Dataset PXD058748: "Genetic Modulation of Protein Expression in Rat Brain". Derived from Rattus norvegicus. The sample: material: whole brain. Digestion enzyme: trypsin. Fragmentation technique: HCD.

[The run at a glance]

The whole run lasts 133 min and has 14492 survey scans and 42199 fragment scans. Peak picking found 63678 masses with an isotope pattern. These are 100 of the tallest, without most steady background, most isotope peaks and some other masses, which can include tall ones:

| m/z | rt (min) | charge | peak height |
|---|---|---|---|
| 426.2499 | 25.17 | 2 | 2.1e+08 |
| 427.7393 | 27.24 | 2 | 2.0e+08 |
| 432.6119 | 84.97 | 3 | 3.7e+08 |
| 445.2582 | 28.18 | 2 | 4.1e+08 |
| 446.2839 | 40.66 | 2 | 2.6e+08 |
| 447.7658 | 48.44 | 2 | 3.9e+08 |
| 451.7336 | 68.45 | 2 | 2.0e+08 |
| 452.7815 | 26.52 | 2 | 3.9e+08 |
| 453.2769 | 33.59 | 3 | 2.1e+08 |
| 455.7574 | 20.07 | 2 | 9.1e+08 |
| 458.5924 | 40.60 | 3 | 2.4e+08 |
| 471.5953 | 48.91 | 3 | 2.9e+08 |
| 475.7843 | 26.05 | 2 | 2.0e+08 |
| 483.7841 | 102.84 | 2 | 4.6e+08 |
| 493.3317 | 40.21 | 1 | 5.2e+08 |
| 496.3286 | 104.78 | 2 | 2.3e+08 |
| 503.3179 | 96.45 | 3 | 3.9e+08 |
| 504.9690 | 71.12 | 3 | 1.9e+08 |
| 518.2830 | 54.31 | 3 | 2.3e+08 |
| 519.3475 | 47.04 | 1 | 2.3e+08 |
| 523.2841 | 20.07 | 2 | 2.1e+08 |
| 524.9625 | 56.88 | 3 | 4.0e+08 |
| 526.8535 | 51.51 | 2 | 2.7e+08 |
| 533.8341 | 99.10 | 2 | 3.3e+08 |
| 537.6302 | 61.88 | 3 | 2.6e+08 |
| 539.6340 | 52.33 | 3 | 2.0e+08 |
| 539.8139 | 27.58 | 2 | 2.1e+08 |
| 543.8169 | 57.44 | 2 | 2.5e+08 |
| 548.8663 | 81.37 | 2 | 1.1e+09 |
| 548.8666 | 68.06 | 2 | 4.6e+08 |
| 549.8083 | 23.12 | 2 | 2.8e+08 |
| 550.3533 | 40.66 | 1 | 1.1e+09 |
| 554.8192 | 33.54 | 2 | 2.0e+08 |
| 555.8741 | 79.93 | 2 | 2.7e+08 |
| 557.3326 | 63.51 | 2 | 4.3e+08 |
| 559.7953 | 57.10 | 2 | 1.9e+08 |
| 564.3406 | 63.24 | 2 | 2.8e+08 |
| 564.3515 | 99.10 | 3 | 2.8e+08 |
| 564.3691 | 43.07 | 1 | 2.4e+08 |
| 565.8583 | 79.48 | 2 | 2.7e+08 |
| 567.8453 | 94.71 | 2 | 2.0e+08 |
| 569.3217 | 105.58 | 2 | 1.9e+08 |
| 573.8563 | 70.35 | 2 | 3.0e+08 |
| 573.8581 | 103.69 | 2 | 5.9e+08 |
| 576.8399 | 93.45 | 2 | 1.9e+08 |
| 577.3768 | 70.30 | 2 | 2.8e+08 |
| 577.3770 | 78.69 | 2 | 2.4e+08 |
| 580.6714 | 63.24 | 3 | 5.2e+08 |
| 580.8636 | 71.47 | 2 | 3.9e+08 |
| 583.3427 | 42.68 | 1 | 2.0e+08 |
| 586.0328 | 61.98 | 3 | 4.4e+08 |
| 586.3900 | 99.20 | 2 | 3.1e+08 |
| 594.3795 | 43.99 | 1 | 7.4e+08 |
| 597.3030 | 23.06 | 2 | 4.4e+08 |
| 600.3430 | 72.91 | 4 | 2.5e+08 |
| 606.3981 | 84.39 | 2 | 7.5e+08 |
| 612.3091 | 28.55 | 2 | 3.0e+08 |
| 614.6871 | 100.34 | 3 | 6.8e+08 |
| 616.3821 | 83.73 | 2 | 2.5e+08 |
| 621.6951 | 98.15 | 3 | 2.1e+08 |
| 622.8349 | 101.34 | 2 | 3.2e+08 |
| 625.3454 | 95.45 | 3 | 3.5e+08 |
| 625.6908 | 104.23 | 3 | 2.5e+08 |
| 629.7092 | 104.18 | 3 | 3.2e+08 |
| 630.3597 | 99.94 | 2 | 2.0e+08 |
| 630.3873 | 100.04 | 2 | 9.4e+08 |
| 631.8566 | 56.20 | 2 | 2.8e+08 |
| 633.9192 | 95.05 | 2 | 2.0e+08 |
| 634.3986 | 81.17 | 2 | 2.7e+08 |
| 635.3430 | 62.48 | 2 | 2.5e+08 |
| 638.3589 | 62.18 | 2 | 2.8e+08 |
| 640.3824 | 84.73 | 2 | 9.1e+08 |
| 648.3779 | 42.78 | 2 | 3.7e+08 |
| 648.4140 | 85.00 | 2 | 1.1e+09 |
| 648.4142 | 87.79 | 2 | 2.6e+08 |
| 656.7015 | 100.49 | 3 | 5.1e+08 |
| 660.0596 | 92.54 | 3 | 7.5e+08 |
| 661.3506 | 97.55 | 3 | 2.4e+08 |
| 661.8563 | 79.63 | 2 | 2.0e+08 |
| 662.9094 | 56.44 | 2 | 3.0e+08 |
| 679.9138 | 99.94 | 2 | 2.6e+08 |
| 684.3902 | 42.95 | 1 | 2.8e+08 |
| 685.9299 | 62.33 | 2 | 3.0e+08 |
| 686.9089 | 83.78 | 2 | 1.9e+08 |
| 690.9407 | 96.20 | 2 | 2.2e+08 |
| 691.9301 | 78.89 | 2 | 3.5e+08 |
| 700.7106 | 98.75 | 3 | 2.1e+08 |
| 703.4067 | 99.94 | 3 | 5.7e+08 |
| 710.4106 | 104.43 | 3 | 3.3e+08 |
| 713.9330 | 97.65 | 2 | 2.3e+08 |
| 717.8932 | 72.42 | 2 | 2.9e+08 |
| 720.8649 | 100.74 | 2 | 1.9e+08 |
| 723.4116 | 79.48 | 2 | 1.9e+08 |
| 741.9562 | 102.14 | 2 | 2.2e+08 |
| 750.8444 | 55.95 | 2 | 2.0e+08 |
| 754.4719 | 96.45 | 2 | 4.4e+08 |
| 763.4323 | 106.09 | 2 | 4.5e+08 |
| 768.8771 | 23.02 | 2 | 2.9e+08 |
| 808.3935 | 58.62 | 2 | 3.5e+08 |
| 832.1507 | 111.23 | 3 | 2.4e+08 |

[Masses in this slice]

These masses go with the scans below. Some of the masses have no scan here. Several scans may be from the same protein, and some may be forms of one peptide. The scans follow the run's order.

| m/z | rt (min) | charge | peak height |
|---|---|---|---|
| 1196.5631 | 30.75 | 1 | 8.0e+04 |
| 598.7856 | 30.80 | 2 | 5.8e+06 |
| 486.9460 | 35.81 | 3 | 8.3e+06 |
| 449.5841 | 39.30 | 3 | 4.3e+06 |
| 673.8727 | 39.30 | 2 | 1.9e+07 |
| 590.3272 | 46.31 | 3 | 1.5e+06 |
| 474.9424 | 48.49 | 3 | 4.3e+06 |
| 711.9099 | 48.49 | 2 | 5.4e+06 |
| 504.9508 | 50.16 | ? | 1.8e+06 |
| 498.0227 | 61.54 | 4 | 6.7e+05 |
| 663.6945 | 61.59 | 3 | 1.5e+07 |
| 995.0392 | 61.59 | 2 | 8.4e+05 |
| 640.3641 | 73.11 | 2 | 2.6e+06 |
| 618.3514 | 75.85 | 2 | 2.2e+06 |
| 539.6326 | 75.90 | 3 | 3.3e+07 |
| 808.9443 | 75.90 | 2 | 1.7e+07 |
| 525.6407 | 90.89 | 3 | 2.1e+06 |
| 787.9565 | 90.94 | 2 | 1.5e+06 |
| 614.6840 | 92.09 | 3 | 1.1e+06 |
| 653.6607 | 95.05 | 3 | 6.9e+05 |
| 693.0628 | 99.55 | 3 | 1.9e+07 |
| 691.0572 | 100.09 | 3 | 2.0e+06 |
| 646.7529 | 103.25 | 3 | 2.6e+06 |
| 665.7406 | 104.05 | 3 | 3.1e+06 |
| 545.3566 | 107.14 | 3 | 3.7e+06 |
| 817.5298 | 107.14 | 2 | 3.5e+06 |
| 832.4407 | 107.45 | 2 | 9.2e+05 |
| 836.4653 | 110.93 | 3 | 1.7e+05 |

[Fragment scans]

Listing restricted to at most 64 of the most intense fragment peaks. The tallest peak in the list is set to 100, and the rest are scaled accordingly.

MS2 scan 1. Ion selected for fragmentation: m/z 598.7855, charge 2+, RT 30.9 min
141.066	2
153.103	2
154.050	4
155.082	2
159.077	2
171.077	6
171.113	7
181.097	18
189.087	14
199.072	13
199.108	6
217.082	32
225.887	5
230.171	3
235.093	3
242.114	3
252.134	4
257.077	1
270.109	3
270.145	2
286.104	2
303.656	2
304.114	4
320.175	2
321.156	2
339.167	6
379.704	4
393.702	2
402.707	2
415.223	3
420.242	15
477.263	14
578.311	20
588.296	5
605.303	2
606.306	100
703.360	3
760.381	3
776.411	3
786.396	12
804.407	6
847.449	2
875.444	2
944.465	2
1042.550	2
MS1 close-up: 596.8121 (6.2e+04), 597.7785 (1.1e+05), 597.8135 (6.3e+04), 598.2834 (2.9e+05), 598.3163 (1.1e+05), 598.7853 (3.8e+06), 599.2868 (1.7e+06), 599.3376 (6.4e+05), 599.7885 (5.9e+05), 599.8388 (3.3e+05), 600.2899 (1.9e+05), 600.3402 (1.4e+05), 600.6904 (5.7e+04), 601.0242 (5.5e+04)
Proposed peptides:
1. (tmtpro)-DGEPTASES | 0.99
Matched peaks: int AS-H2O = 141.066, int AS = 159.077, int PT-CO = 171.113, int PT-H2O = 181.097, int PT = 199.108, y2-H2O = 217.082, y2 = 235.093, int PTA-H2O = 252.134, int PTA = 270.145, y3-H2O = 304.114, b1 = 420.242, b2 = 477.263, a3 = 578.311, b3-H2O = 588.296, b3 = 606.306, b4 = 703.360, a5 = 776.411, b5-H2O = 786.396, b5 = 804.407, a6 = 847.449, b6 = 875.444, b7-H2O = 944.465

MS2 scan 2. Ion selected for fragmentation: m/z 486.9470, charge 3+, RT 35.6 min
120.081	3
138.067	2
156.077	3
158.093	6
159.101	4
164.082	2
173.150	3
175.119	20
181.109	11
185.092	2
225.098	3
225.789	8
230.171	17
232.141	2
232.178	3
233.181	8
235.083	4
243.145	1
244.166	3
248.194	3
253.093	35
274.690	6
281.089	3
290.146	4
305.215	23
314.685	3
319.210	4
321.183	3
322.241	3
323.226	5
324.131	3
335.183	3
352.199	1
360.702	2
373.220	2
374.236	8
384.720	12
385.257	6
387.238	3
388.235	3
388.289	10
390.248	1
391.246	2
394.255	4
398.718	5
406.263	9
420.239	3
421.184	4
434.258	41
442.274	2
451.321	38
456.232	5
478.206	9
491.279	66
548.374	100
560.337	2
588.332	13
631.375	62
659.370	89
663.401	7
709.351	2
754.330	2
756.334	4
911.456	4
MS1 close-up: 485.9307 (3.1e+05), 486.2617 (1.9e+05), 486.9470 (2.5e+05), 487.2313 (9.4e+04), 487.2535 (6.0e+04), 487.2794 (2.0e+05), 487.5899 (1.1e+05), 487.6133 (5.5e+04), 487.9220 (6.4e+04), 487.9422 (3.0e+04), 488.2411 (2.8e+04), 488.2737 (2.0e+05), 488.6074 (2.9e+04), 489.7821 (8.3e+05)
Proposed peptides:
1. (tmtpro)-EGPAHDPK(tmtpro) | 0.99
Matched peaks: int HD-CO = 225.098, int HD = 253.093, y2++ = 274.690, intact tag = 305.215, int AHD = 324.131, b5++ = 398.718, a1 = 406.263, int PAHD = 421.184, b1 = 434.258, y1 = 451.321, b6++ = 456.232, b2 = 491.279, y2 = 548.374, a3 = 560.337, b3 = 588.332, a4 = 631.375, b4 = 659.370, y3 = 663.401, b6 = 911.456

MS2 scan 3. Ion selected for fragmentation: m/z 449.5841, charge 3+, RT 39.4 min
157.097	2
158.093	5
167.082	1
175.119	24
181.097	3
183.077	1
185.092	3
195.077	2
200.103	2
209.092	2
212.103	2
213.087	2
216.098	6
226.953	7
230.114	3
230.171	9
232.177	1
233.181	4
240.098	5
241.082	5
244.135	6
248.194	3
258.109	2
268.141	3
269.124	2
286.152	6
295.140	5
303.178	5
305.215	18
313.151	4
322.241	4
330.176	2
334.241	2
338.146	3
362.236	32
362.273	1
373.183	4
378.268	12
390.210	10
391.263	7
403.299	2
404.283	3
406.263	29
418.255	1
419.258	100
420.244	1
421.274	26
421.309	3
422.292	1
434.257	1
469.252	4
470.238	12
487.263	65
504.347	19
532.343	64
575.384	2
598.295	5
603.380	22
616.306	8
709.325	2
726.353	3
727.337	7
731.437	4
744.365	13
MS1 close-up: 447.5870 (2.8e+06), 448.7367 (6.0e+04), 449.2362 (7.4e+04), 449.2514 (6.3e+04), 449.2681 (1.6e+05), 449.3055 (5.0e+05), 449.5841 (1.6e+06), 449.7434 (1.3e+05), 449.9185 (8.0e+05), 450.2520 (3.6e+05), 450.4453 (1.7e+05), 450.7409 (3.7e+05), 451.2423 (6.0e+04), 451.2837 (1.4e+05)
Proposed peptides:
1. (tmtpro)-NLAQEPSQR | 0.99
Matched peaks: int PS-CO = 157.097, y1-NH3 = 158.093, int PS-H2O = 167.082, y1 = 175.119, int PS = 185.092, int AQ = 200.103, int SQ = 216.098, int QE-CO = 230.114, int QE-H2O = 240.098, y4++ = 244.135, int QE = 258.109, y2-NH3 = 286.152, int PSQ-H2O = 295.140, y2 = 303.178, intact tag = 305.215, int PSQ = 313.151, y3-NH3 = 373.183, y3 = 390.210, a1 = 391.263, b1 = 419.258, y4-H2O = 469.252, y4-NH3 = 470.238, y4 = 487.263, a2 = 504.347, b2 = 532.343, a3 = 575.384, y5-H2O = 598.295, b3 = 603.380, y5 = 616.306, y6-H2O = 726.353, y6-NH3 = 727.337, b4 = 731.437, y6 = 744.365

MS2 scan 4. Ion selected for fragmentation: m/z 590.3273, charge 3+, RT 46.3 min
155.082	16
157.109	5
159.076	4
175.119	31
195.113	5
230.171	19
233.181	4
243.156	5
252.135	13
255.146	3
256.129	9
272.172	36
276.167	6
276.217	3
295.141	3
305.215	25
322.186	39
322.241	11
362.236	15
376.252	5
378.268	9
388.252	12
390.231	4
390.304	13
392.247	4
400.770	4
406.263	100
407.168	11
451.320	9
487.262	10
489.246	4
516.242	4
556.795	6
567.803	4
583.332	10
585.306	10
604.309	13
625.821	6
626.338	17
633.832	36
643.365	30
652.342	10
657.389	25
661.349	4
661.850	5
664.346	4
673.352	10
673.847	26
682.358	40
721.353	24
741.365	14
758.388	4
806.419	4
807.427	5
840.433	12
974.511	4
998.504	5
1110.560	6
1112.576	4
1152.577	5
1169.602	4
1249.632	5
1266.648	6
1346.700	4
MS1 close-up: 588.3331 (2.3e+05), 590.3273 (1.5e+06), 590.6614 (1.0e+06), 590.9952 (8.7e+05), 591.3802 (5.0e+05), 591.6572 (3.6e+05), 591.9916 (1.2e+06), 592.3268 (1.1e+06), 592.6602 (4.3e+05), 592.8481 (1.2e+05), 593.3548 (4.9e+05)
Proposed peptides:
1. (tmtpro)-TPPGPGTVDSQRPR | 0.99
Matched peaks: int PG = 155.082, y1-H2O = 157.109, int GT = 159.076, y1 = 175.119, int PP = 195.113, int PPG = 252.135, y2-NH3 = 255.146, int PGT = 256.129, y2 = 272.172, intact tag = 305.215, y5++ = 322.186, a1 = 378.268, b1 = 406.263, y10++ = 556.795, y11++ = 585.306, y5-NH3 = 626.338, y12++ = 633.832, y5 = 643.365, b4 = 657.389, y13-H2O++ = 673.352, y13-NH3++ = 673.847, y13++ = 682.358, y6-NH3 = 741.365, y6 = 758.388, y7-NH3 = 840.433, y9-NH3 = 998.504, y10 = 1112.576, y11-NH3 = 1152.577, y11 = 1169.602, y12-NH3 = 1249.632, y12 = 1266.648

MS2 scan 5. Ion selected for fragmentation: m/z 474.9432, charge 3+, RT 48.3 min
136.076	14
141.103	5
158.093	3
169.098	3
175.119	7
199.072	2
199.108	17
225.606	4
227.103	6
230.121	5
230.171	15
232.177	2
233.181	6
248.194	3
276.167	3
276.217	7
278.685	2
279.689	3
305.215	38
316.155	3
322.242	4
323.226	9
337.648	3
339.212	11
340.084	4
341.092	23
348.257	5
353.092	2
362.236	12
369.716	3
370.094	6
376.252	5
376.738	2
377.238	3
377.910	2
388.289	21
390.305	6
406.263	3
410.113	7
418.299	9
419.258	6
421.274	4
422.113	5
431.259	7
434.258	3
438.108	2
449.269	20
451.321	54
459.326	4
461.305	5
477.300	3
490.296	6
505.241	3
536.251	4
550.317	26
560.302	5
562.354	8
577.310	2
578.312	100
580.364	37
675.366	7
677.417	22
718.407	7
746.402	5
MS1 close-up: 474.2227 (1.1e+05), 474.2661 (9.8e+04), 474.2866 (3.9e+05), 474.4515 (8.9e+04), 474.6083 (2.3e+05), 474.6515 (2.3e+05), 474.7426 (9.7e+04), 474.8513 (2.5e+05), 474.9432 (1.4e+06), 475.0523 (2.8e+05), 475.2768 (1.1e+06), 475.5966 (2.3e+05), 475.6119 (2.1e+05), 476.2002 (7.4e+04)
Proposed peptides:
1. (tmtpro)-GSEPAPEK(tmtpro) | 0.99
Matched peaks: int PA-CO = 141.103, int PA = 169.098, int EP-CO = 199.108, int EP = 227.103, intact tag = 305.215, y3++ = 339.212, b1 = 362.236, a2 = 421.274, b2-H2O = 431.259, b2 = 449.269, y1 = 451.321, a3 = 550.317, b3-H2O = 560.302, y2-H2O = 562.354, b3 = 578.312, y2 = 580.364, b4 = 675.366, y3 = 677.417, a5 = 718.407, b5 = 746.402

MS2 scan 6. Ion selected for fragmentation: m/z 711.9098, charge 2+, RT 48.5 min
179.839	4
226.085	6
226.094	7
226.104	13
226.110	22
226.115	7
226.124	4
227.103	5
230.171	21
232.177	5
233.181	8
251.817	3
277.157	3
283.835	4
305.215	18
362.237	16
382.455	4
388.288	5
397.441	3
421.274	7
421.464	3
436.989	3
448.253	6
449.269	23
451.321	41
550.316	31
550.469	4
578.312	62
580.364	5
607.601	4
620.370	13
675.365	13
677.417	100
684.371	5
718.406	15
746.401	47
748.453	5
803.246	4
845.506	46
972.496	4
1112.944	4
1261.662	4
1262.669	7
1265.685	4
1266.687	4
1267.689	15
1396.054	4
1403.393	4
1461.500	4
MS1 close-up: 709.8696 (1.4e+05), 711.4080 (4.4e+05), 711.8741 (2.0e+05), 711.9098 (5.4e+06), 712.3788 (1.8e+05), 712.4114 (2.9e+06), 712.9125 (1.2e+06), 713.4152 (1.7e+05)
Same neutral mass as scan 5, in a different charge state and at about the same time. The peaks in common include that scan's b1, b2, b3, b4, b5, y1, y2 and y3.
Proposed peptides:
1. (tmtpro)-GSEPAPEK(tmtpro) | 0.99
Matched peaks: int EP = 227.103, intact tag = 305.215, b1 = 362.237, a2 = 421.274, b2 = 449.269, y1 = 451.321, a3 = 550.316, b3 = 578.312, y2 = 580.364, b4 = 675.365, y3 = 677.417, a5 = 718.406, b5 = 746.401, y4 = 748.453, y5 = 845.506, b7 = 972.496

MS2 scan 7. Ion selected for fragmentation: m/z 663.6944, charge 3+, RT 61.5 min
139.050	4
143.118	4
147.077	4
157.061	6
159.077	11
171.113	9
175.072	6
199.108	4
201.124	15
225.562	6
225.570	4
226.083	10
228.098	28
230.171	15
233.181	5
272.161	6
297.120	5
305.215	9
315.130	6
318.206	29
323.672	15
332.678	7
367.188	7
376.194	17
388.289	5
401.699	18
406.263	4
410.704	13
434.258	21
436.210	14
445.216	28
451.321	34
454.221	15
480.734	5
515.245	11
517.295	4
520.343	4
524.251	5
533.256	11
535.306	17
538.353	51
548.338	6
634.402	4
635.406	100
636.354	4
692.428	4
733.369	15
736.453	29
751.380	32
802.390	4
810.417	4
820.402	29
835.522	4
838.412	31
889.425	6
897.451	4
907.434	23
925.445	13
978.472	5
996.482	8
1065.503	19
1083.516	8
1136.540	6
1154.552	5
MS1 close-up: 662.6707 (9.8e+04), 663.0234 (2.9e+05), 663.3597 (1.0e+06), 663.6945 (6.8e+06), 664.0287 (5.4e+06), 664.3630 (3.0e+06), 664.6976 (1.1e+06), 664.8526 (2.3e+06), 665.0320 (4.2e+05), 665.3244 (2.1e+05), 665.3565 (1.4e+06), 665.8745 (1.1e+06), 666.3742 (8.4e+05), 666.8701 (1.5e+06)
Proposed peptides:
1. (tmtpro)-ETESSSASAVTPSK(tmtpro) | 0.99
Matched peaks: int AV-CO = 143.118, int SS-CO = 147.077, int SS-H2O = 157.061, int SA = 159.077, int AV = 171.113, int SS = 175.072, int TP = 199.108, int VT = 201.124, int AVT = 272.161, intact tag = 305.215, y3++ = 318.206, a1 = 406.263, b1 = 434.258, y1 = 451.321, b2-H2O = 517.295, y2-H2O = 520.343, b2 = 535.306, y2 = 538.353, y3 = 635.406, a3 = 636.354, b4-H2O = 733.369, y4 = 736.453, b4 = 751.380, a5 = 810.417, b5-H2O = 820.402, y5 = 835.522, b5 = 838.412, a6 = 897.451, b6-H2O = 907.434, b6 = 925.445, b7-H2O = 978.472, b7 = 996.482, b8-H2O = 1065.503, b8 = 1083.516, b9-H2O = 1136.540, b9 = 1154.552

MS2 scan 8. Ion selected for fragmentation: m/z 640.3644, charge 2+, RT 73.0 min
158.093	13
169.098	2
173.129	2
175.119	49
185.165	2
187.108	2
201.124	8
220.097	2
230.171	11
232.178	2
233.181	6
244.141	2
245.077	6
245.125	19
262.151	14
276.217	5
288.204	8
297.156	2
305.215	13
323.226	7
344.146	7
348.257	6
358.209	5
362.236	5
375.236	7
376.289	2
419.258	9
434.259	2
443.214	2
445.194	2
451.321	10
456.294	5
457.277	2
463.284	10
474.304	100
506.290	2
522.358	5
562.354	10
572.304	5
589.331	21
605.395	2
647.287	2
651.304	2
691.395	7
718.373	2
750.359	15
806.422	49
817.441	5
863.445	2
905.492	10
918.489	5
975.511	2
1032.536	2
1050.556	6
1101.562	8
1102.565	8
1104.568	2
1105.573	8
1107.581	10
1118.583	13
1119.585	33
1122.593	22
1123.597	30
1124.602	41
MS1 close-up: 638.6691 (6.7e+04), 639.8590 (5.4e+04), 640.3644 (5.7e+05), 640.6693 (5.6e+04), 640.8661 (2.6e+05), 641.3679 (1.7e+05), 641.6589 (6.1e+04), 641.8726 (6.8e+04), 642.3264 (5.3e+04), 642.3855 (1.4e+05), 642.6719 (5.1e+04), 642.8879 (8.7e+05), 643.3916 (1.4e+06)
Proposed peptides:
1. (tmtpro)-GTVEDVISR | 0.99
Matched peaks: y1-NH3 = 158.093, int TV-CO = 173.129, y1 = 175.119, int TV = 201.124, y2-H2O = 244.141, int ED = 245.077, y2-NH3 = 245.125, y2 = 262.151, intact tag = 305.215, int VED = 344.146, y3-NH3 = 358.209, b1 = 362.236, y3 = 375.236, int VEDV = 443.214, int TVED = 445.194, y4-H2O = 456.294, y4-NH3 = 457.277, b2 = 463.284, y4 = 474.304, b3 = 562.354, y5-NH3 = 572.304, y5 = 589.331, b4 = 691.395, y6 = 718.373, b5 = 806.422, y7 = 817.441, b6 = 905.492, y8 = 918.489

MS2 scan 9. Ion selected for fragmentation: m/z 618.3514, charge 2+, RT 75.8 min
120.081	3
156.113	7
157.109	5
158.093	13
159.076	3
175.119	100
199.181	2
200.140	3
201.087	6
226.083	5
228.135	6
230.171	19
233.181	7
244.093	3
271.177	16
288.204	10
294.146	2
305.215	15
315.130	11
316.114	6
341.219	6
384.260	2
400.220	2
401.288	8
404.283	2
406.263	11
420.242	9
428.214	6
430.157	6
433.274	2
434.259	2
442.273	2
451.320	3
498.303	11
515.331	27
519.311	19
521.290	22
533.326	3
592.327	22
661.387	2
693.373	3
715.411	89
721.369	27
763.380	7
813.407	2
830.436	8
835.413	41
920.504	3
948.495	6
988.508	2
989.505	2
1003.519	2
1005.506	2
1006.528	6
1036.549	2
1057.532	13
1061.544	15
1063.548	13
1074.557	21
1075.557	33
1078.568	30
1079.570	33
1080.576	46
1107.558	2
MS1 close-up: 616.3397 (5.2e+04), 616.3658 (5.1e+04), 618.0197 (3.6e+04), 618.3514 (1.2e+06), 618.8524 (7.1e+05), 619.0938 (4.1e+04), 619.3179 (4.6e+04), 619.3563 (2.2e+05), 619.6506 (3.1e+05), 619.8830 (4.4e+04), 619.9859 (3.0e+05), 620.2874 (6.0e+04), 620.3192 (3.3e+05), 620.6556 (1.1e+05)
Proposed peptides:
1. (tmtpro)-TDAENLLR | 0.99
Matched peaks: y1-H2O = 157.109, y1-NH3 = 158.093, y1 = 175.119, int NL-CO = 200.140, int AE = 201.087, int EN-H2O = 226.083, int NL = 228.135, int EN = 244.093, y2-NH3 = 271.177, y2 = 288.204, intact tag = 305.215, int AEN = 315.130, int DAE = 316.114, int NLL = 341.219, y3-NH3 = 384.260, y3 = 401.288, b1 = 406.263, int AENL = 428.214, int DAEN = 430.157, y4-NH3 = 498.303, y4 = 515.331, b2 = 521.290, b3 = 592.327, a4 = 693.373, y6 = 715.411, b4 = 721.369, y7-NH3 = 813.407, y7 = 830.436, b5 = 835.413, a6 = 920.504, b6 = 948.495

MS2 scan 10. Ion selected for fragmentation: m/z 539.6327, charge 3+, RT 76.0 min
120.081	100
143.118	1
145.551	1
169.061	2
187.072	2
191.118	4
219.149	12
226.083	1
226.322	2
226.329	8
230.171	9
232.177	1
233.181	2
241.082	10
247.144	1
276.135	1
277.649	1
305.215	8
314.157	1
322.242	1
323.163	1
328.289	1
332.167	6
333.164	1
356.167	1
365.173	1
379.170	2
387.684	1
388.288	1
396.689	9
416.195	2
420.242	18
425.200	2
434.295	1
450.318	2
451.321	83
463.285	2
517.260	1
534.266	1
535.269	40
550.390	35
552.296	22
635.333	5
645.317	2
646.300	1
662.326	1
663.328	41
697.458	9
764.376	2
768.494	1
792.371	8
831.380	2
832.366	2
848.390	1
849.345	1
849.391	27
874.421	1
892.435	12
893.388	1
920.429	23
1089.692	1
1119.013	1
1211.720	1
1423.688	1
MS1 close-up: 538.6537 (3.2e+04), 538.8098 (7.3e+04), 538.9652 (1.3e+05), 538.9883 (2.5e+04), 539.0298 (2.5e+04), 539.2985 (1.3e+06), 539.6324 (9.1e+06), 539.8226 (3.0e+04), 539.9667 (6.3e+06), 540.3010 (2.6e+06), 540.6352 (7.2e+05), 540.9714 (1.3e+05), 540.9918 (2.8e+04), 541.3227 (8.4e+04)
Proposed peptides:
1. (tmtpro)-DDQEGAFVK(tmtpro) | 0.99
Matched peaks: immonium F = 120.081, int EG-H2O = 169.061, int EG = 187.072, int FV-CO = 219.149, int FV = 247.144, int GAF = 276.135, intact tag = 305.215, b1 = 420.242, y1-NH3 = 434.295, y1 = 451.321, b2-H2O = 517.260, b2 = 535.269, y2 = 550.390, a3 = 635.333, b3-H2O = 645.317, b3-NH3 = 646.300, b3 = 663.328, y3 = 697.458, a4 = 764.376, y4 = 768.494, b4 = 792.371, b5-H2O = 831.380, b5-NH3 = 832.366, b5 = 849.391, a6 = 892.435, b6 = 920.429

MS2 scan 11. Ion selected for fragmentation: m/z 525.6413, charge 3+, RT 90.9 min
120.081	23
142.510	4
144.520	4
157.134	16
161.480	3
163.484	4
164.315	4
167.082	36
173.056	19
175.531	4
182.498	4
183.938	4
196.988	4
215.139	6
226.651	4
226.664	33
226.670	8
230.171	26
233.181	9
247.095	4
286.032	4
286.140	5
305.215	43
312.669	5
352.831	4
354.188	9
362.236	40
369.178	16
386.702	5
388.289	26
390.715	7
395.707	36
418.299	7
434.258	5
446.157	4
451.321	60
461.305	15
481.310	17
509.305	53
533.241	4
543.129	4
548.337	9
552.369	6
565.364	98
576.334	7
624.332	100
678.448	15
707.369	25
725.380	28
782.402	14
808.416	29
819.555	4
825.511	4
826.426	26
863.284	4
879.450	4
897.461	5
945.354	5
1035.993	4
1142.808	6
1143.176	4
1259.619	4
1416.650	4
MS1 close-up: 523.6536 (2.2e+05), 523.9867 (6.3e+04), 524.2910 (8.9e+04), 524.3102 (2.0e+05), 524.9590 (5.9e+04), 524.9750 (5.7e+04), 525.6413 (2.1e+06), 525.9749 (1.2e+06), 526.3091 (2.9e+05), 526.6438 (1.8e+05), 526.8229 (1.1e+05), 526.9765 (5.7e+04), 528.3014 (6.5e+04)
Proposed peptides:
1. (tmtpro)-GFDTTAINK(tmtpro) | 0.99
Matched peaks: immonium F = 120.081, intact tag = 305.215, b1 = 362.236, y1 = 451.321, a2 = 481.310, b2 = 509.305, y2-NH3 = 548.337, y2 = 565.364, b3 = 624.332, y3 = 678.448, b4-H2O = 707.369, b4 = 725.380, b5-H2O = 808.416, b5 = 826.426, b6-H2O = 879.450, b6 = 897.461

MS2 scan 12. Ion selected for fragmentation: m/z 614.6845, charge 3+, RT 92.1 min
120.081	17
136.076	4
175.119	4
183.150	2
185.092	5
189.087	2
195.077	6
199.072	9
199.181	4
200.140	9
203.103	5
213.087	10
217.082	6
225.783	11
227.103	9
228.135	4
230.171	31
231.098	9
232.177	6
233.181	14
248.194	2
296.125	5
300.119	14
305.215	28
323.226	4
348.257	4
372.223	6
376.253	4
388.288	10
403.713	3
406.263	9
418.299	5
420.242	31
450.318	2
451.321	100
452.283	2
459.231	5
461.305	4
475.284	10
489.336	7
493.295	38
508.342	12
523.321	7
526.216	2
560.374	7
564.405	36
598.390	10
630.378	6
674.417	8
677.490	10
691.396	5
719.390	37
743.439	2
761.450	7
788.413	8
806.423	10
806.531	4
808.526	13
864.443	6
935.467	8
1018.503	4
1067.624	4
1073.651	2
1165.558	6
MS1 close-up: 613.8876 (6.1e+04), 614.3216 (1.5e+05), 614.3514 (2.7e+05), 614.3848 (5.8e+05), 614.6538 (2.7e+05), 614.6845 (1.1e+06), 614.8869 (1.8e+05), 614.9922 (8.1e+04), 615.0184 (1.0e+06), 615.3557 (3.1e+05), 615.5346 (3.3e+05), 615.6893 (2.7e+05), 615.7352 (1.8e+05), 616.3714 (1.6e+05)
Proposed peptides:
1. (tmtpro)-TSPESETELIK(tmtpro) | 0.99
Matched peaks: int SP = 185.092, int ES-CO = 189.087, int ES-H2O = 199.072, int ET-CO = 203.103, int ET-H2O = 213.087, int ES = 217.082, int PE = 227.103, int ET = 231.098, intact tag = 305.215, b1 = 406.263, y1 = 451.321, b2-H2O = 475.284, b2 = 493.295, y2 = 564.405, y3 = 677.490, a4 = 691.396, b4 = 719.390, b5-H2O = 788.413, b5 = 806.423, y4 = 806.531, b6 = 935.467, b7-H2O = 1018.503, b8 = 1165.558

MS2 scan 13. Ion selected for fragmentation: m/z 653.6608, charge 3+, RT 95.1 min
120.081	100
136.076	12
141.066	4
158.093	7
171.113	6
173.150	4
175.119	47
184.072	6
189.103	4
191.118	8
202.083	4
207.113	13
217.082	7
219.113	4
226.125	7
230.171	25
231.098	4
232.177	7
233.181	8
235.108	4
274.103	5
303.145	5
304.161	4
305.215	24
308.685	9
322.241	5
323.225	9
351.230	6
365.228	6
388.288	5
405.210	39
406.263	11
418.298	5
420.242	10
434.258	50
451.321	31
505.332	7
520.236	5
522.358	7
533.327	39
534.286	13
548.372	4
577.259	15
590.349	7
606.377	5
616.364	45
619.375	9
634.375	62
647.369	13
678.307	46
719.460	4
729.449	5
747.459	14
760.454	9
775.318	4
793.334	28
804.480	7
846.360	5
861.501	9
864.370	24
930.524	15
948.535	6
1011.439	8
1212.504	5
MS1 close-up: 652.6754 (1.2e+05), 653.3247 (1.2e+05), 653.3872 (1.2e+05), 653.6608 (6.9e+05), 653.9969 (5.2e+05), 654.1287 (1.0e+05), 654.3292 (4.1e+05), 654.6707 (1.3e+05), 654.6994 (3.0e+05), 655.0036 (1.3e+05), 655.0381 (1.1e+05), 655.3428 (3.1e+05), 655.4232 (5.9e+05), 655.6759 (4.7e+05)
Proposed peptides:
1. (tmtpro)-EVTLGGSFADTGDTER | 0.99
Matched peaks: immonium F = 120.081, y1-NH3 = 158.093, int LG = 171.113, y1 = 175.119, int GGS-H2O = 184.072, int FA-CO = 191.118, int GGS = 202.083, int SF-CO = 207.113, int DT = 217.082, int FA = 219.113, int TE = 231.098, int SF = 235.108, int DTG = 274.103, y2 = 304.161, intact tag = 305.215, y3 = 405.210, a1 = 406.263, b1 = 434.258, a2 = 505.332, y4 = 520.236, b2 = 533.327, y5 = 577.259, a3 = 606.377, b3-H2O = 616.364, b3 = 634.375, y6 = 678.307, a4 = 719.460, b4-H2O = 729.449, b4 = 747.459, y7-H2O = 775.318, y7 = 793.334, b5 = 804.480, y8-H2O = 846.360, b6 = 861.501, y8 = 864.370, b7-H2O = 930.524, b7 = 948.535, y9 = 1011.439

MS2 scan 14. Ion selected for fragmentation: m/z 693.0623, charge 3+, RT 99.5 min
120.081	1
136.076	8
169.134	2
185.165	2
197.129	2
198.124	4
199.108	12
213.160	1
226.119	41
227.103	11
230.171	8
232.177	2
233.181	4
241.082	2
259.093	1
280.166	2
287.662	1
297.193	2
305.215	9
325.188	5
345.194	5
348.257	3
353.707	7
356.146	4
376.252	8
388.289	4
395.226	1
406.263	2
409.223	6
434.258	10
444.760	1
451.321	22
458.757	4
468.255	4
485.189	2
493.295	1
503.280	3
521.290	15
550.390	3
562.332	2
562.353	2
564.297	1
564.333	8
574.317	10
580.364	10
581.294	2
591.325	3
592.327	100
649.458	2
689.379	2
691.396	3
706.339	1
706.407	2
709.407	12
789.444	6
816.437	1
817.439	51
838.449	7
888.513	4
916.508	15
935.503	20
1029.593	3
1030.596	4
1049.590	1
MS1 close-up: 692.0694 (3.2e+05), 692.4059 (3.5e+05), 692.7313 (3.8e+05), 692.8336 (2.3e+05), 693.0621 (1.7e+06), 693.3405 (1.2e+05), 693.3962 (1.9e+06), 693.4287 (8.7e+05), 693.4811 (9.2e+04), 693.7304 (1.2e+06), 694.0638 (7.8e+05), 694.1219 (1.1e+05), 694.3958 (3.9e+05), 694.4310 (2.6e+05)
Proposed peptides:
1. (tmtpro)-ESAPQVLLPEEEK(tmtpro) | 0.99
Matched peaks: int VL-CO = 185.165, int PQ-CO = 198.124, int PE-CO = 199.108, int VL = 213.160, int PQ = 226.119, int PE = 227.103, int EE-H2O = 241.082, int EE = 259.093, intact tag = 305.215, int PQV = 325.188, int PEE = 356.146, a1 = 406.263, b1 = 434.258, y1 = 451.321, y5++ = 468.255, int PEEE = 485.189, a2 = 493.295, b2-H2O = 503.280, b2 = 521.290, y2-H2O = 562.353, a3 = 564.333, b3-H2O = 574.317, y2 = 580.364, b3 = 592.327, b4 = 689.379, y3-H2O = 691.396, y3 = 709.407, a5 = 789.444, b5 = 817.439, y4 = 838.449, a6 = 888.513, b6 = 916.508, y5 = 935.503, b7 = 1029.593, b7 isotope = 1030.596

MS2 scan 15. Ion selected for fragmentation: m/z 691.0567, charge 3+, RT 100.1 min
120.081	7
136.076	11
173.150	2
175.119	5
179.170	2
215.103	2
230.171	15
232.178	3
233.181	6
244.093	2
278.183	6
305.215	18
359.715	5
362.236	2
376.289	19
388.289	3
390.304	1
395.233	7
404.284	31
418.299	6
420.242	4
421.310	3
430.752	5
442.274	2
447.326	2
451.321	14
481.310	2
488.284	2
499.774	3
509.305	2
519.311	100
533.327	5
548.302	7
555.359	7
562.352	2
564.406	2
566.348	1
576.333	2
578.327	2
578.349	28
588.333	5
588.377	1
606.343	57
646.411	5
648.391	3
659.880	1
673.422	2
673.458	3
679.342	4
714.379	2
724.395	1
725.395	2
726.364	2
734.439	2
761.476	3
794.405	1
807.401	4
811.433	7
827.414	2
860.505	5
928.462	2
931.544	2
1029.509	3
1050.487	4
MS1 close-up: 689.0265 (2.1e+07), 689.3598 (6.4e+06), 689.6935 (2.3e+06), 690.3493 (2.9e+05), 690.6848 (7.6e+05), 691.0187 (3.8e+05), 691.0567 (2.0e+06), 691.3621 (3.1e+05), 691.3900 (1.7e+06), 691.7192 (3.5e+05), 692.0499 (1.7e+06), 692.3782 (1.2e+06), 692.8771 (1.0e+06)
Proposed peptides:
1. (tmtpro)-IHYAASSLIPPEAIER | 0.99
Matched peaks: immonium Y = 136.076, y1 = 175.119, b2++ = 278.183, intact tag = 305.215, b3++ = 359.715, a1 = 390.304, b4++ = 395.233, b1 = 418.299, b5++ = 430.752, y4 = 488.284, b2 = 555.359, y6 = 714.379, y7-NH3 = 794.405, y7 = 811.433, b5 = 860.505

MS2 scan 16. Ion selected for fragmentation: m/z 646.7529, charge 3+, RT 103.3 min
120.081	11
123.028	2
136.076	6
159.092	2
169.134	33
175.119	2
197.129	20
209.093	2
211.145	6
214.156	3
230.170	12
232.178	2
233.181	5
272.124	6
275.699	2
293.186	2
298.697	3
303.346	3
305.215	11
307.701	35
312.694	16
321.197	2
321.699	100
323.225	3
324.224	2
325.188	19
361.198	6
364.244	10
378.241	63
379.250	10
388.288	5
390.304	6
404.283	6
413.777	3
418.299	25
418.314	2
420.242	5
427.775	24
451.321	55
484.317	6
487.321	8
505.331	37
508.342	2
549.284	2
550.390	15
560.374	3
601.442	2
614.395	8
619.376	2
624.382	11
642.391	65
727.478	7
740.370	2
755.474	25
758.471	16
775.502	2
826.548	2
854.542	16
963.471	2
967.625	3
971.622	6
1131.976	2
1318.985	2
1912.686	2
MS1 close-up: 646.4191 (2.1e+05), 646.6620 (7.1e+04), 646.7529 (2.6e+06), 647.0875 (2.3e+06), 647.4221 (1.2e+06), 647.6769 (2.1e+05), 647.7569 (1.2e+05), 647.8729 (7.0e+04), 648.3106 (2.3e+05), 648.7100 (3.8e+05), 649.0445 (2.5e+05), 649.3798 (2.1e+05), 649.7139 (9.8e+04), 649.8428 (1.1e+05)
Proposed peptides:
1. (tmtpro)-ISHLVLPVQPVK(tmtpro) | 0.99
Matched peaks: int PV-CO = 169.134, int PV = 197.129, int LP = 211.145, y2++ = 275.699, intact tag = 305.215, b3-H2O++ = 312.694, b3++ = 321.699, y3++ = 324.224, int PVQ = 325.188, b4++ = 378.241, a1 = 390.304, b1 = 418.299, b5++ = 427.775, y1 = 451.321, b6++ = 484.317, b2-H2O = 487.321, b2 = 505.331, y2 = 550.390, a3 = 614.395, b3-H2O = 624.382, b3 = 642.391, a4 = 727.478, b4 = 755.474, y4-NH3 = 758.471, y4 = 775.502, a5 = 826.548, b5 = 854.542, b6 = 967.625, y6 = 971.622

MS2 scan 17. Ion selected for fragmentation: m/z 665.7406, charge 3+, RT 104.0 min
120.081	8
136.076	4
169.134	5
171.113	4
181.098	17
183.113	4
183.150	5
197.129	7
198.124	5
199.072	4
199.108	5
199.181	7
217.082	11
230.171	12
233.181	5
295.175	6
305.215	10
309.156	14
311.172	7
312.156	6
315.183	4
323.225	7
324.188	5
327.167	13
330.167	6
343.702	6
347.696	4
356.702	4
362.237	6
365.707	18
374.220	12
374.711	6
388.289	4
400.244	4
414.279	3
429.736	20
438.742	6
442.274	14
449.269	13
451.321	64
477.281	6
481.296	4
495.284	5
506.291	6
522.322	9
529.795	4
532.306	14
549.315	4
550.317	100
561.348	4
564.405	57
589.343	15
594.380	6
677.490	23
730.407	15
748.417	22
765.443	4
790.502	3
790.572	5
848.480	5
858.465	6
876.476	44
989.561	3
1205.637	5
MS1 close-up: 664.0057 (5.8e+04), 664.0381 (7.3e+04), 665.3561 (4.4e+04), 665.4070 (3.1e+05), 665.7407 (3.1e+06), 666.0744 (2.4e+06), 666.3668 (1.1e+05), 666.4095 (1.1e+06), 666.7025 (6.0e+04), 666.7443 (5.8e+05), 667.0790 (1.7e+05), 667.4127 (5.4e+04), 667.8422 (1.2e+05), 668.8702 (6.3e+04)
Proposed peptides:
1. (tmtpro)-GSTPTQISEIIIK(tmtpro) | 0.99
Matched peaks: int TP-CO = 171.113, int TP-H2O = 181.098, int SE-H2O = 199.072, int TP = 199.108, int SE = 217.082, intact tag = 305.215, int PTQ-H2O = 309.156, int ISE-H2O = 312.156, int PTQ = 327.167, int ISE = 330.167, b1 = 362.237, b2 = 449.269, y1 = 451.321, a3 = 522.322, b3-H2O = 532.306, b3 = 550.317, y2 = 564.405, y3 = 677.490, b5-H2O = 730.407, b5 = 748.417, y4 = 790.572, a6 = 848.480, b6-H2O = 858.465, b6 = 876.476, b7 = 989.561, b9 = 1205.637

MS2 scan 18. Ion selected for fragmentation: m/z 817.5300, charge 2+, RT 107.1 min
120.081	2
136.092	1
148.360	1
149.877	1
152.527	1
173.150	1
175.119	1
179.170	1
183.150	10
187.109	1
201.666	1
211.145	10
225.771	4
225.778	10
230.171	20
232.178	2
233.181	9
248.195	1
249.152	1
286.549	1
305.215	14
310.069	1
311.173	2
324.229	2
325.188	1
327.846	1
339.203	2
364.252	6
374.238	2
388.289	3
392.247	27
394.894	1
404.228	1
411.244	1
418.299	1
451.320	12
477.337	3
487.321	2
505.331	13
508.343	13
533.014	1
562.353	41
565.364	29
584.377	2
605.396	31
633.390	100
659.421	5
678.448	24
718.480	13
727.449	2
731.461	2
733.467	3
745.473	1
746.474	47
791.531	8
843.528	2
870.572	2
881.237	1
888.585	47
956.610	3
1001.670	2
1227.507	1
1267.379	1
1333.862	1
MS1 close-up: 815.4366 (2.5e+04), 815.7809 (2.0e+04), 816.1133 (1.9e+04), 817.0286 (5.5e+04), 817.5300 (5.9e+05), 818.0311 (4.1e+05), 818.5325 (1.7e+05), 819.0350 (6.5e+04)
Proposed peptides:
1. (tmtpro)-SLGAIPILGGK(tmtpro) | 0.99
Matched peaks: int IP-CO = 183.150, int IP = 211.145, intact tag = 305.215, int IPI = 324.229, int GAIP = 339.203, a1 = 364.252, b1 = 392.247, y1 = 451.320, a2 = 477.337, b2-H2O = 487.321, b2 = 505.331, y2 = 508.343, b3 = 562.353, y3 = 565.364, a4 = 605.396, b4 = 633.390, y4 = 678.448, a5 = 718.480, b5 = 746.474, y5 = 791.531, b6 = 843.528, y6 = 888.585, b7 = 956.610, y7 = 1001.670

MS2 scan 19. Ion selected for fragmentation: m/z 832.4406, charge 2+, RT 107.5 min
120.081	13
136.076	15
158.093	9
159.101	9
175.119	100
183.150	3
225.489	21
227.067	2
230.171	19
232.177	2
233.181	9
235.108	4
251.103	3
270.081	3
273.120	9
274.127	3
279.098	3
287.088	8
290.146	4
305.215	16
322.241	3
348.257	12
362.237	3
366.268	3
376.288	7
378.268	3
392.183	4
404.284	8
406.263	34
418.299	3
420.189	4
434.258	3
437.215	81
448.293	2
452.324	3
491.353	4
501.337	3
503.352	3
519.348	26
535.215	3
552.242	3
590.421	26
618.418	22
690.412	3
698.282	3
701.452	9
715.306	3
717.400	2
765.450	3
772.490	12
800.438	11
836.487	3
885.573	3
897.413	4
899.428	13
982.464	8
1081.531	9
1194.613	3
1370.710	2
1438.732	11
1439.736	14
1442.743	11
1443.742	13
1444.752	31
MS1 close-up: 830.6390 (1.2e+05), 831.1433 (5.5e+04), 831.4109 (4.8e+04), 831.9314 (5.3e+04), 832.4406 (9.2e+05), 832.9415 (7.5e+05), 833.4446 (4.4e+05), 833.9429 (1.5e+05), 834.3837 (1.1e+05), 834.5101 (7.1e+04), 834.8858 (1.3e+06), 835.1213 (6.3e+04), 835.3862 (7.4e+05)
Proposed peptides:
1. (tmtpro)-TLVM(ox)AIYDFDR | 0.99
Matched peaks: immonium F = 120.081, immonium Y = 136.076, y1-NH3 = 158.093, y1 = 175.119, int YD-CO = 251.103, y2-NH3 = 273.120, int YD = 279.098, y2 = 290.146, intact tag = 305.215, a1 = 378.268, int IYD = 392.183, b1 = 406.263, y3-NH3 = 420.189, y3 = 437.215, a2 = 491.353, b2-H2O = 501.337, b2 = 519.348, y4-NH3 = 535.215, y4 = 552.242, a3 = 590.421, b3 = 618.418, y5-NH3 = 698.282, b4-CH4SO = 701.452, y5 = 715.306, b4 = 765.450, b5-CH4SO = 772.490, parent-CH4SO++ = 800.438, b5 = 836.487, b6-CH4SO = 885.573, y7 = 899.428, y8-CH4SO = 982.464, y9-CH4SO = 1081.531, y10-CH4SO = 1194.613

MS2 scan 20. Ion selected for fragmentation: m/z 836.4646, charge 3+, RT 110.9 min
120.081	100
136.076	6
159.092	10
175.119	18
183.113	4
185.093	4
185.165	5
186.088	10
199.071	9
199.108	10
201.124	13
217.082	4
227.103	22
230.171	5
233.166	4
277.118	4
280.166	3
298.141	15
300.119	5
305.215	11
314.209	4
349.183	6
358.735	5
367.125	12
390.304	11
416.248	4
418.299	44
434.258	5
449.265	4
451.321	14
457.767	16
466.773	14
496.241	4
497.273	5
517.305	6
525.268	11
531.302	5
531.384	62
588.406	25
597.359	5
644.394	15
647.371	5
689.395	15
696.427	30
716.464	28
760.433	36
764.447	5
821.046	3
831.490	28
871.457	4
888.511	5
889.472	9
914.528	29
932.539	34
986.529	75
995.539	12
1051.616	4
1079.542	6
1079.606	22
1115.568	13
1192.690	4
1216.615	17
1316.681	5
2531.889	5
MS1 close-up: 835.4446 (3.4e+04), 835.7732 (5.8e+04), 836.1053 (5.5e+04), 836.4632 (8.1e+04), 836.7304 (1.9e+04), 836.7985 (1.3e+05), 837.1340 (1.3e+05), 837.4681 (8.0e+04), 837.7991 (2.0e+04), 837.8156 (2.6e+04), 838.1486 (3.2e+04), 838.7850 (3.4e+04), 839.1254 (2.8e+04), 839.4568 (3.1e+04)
Proposed peptides:
1. (tmtpro)-LLGQDTFLVTEPEAGGLLSSR | 0.99
Matched peaks: immonium F = 120.081, y1 = 175.119, int VT-H2O = 183.113, int GQ = 186.088, int DT-H2O = 199.071, int EP-CO = 199.108, int VT = 201.124, int DT = 217.082, int EP = 227.103, int PEA = 298.141, intact tag = 305.215, int LVT = 314.209, y3 = 349.183, a1 = 390.304, b1 = 418.299, int PEAGGL = 525.268, b2 = 531.384, b3 = 588.406, y7 = 689.395, b4 = 716.464, y8 = 760.433, b5 = 831.490, y9-H2O = 871.457, y9 = 889.472, b6-H2O = 914.528, b6 = 932.539, y10 = 986.529, a7 = 1051.616, b7 = 1079.606, y11 = 1115.568, b8 = 1192.690, y12 = 1216.615

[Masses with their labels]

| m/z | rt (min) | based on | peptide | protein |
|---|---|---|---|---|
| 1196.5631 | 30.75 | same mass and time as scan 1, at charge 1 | (tmtpro)-DGEPTASES | Arhgef2 |
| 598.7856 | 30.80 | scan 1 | (tmtpro)-DGEPTASES | Arhgef2 |
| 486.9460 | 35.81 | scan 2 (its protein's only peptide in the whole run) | (tmtpro)-EGPAHDPK(tmtpro) | Adar (rests on one peptide) |
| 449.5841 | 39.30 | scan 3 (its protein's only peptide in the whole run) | (tmtpro)-NLAQEPSQR | Llgl1 (rests on one peptide) |
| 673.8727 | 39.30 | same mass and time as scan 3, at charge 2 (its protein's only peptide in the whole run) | (tmtpro)-NLAQEPSQR | Llgl1 (rests on one peptide) |
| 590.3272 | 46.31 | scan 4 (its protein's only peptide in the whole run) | (tmtpro)-TPPGPGTVDSQRPR | Tanc1 (rests on one peptide) |
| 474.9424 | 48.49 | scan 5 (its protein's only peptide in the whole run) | (tmtpro)-GSEPAPEK(tmtpro) | Smap2 (rests on one peptide) |
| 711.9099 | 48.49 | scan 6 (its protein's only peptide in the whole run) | (tmtpro)-GSEPAPEK(tmtpro) | Smap2 (rests on one peptide) |
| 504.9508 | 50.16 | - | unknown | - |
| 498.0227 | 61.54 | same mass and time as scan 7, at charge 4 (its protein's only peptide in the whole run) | (tmtpro)-ETESSSASAVTPSK(tmtpro) | Usp14 (rests on one peptide) |
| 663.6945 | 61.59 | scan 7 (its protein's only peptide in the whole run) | (tmtpro)-ETESSSASAVTPSK(tmtpro) | Usp14 (rests on one peptide) |
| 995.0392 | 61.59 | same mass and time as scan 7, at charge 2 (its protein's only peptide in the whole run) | (tmtpro)-ETESSSASAVTPSK(tmtpro) | Usp14 (rests on one peptide) |
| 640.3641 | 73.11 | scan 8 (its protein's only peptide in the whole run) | (tmtpro)-GTVEDVISR | Nkrf (rests on one peptide) |
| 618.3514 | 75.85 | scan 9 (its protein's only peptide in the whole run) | (tmtpro)-TDAENLLR | Shf (rests on one peptide) |
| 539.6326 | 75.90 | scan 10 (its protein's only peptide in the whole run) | (tmtpro)-DDQEGAFVK(tmtpro) | Blmh (rests on one peptide) |
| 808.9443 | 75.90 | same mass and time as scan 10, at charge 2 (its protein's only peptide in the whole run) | (tmtpro)-DDQEGAFVK(tmtpro) | Blmh (rests on one peptide) |
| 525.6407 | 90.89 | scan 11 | (tmtpro)-GFDTTAINK(tmtpro) | Arhgef7 |
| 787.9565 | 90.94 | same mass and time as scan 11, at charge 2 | (tmtpro)-GFDTTAINK(tmtpro) | Arhgef7 |
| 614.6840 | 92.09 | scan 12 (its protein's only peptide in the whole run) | (tmtpro)-TSPESETELIK(tmtpro) | Atp11b (rests on one peptide) |
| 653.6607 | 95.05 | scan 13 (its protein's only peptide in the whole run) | (tmtpro)-EVTLGGSFADTGDTER | Aftph (rests on one peptide) |
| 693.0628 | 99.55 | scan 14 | (tmtpro)-ESAPQVLLPEEEK(tmtpro) | Arhgef7 |
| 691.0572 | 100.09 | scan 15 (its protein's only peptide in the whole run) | (tmtpro)-IHYAASSLIPPEAIER | Nprl3 (rests on one peptide) |
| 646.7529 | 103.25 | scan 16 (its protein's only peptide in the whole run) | (tmtpro)-ISHLVLPVQPVK(tmtpro) | Tor1aip2 (rests on one peptide) |
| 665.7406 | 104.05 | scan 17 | (tmtpro)-GSTPTQISEIIIK(tmtpro) | Mycbp2 |
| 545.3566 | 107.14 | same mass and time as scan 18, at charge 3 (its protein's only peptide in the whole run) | (tmtpro)-SLGAIPILGGK(tmtpro) | Slc15a2 (rests on one peptide) |
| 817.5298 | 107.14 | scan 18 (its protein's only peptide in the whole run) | (tmtpro)-SLGAIPILGGK(tmtpro) | Slc15a2 (rests on one peptide) |
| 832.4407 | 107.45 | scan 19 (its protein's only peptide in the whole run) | (tmtpro)-TLVM(ox)AIYDFDR | Syt2 (rests on one peptide) |
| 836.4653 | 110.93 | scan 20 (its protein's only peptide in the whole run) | (tmtpro)-LLGQDTFLVTEPEAGGLLSSR | Arhgef25 (rests on one peptide) |

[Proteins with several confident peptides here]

- Scans 11 and 14: 2 peptides of Rho guanine nucleotide exchange factor 7 (Arhgef7, O55043). These scans cover residues 83-91 and 559-571 of its 646 residues.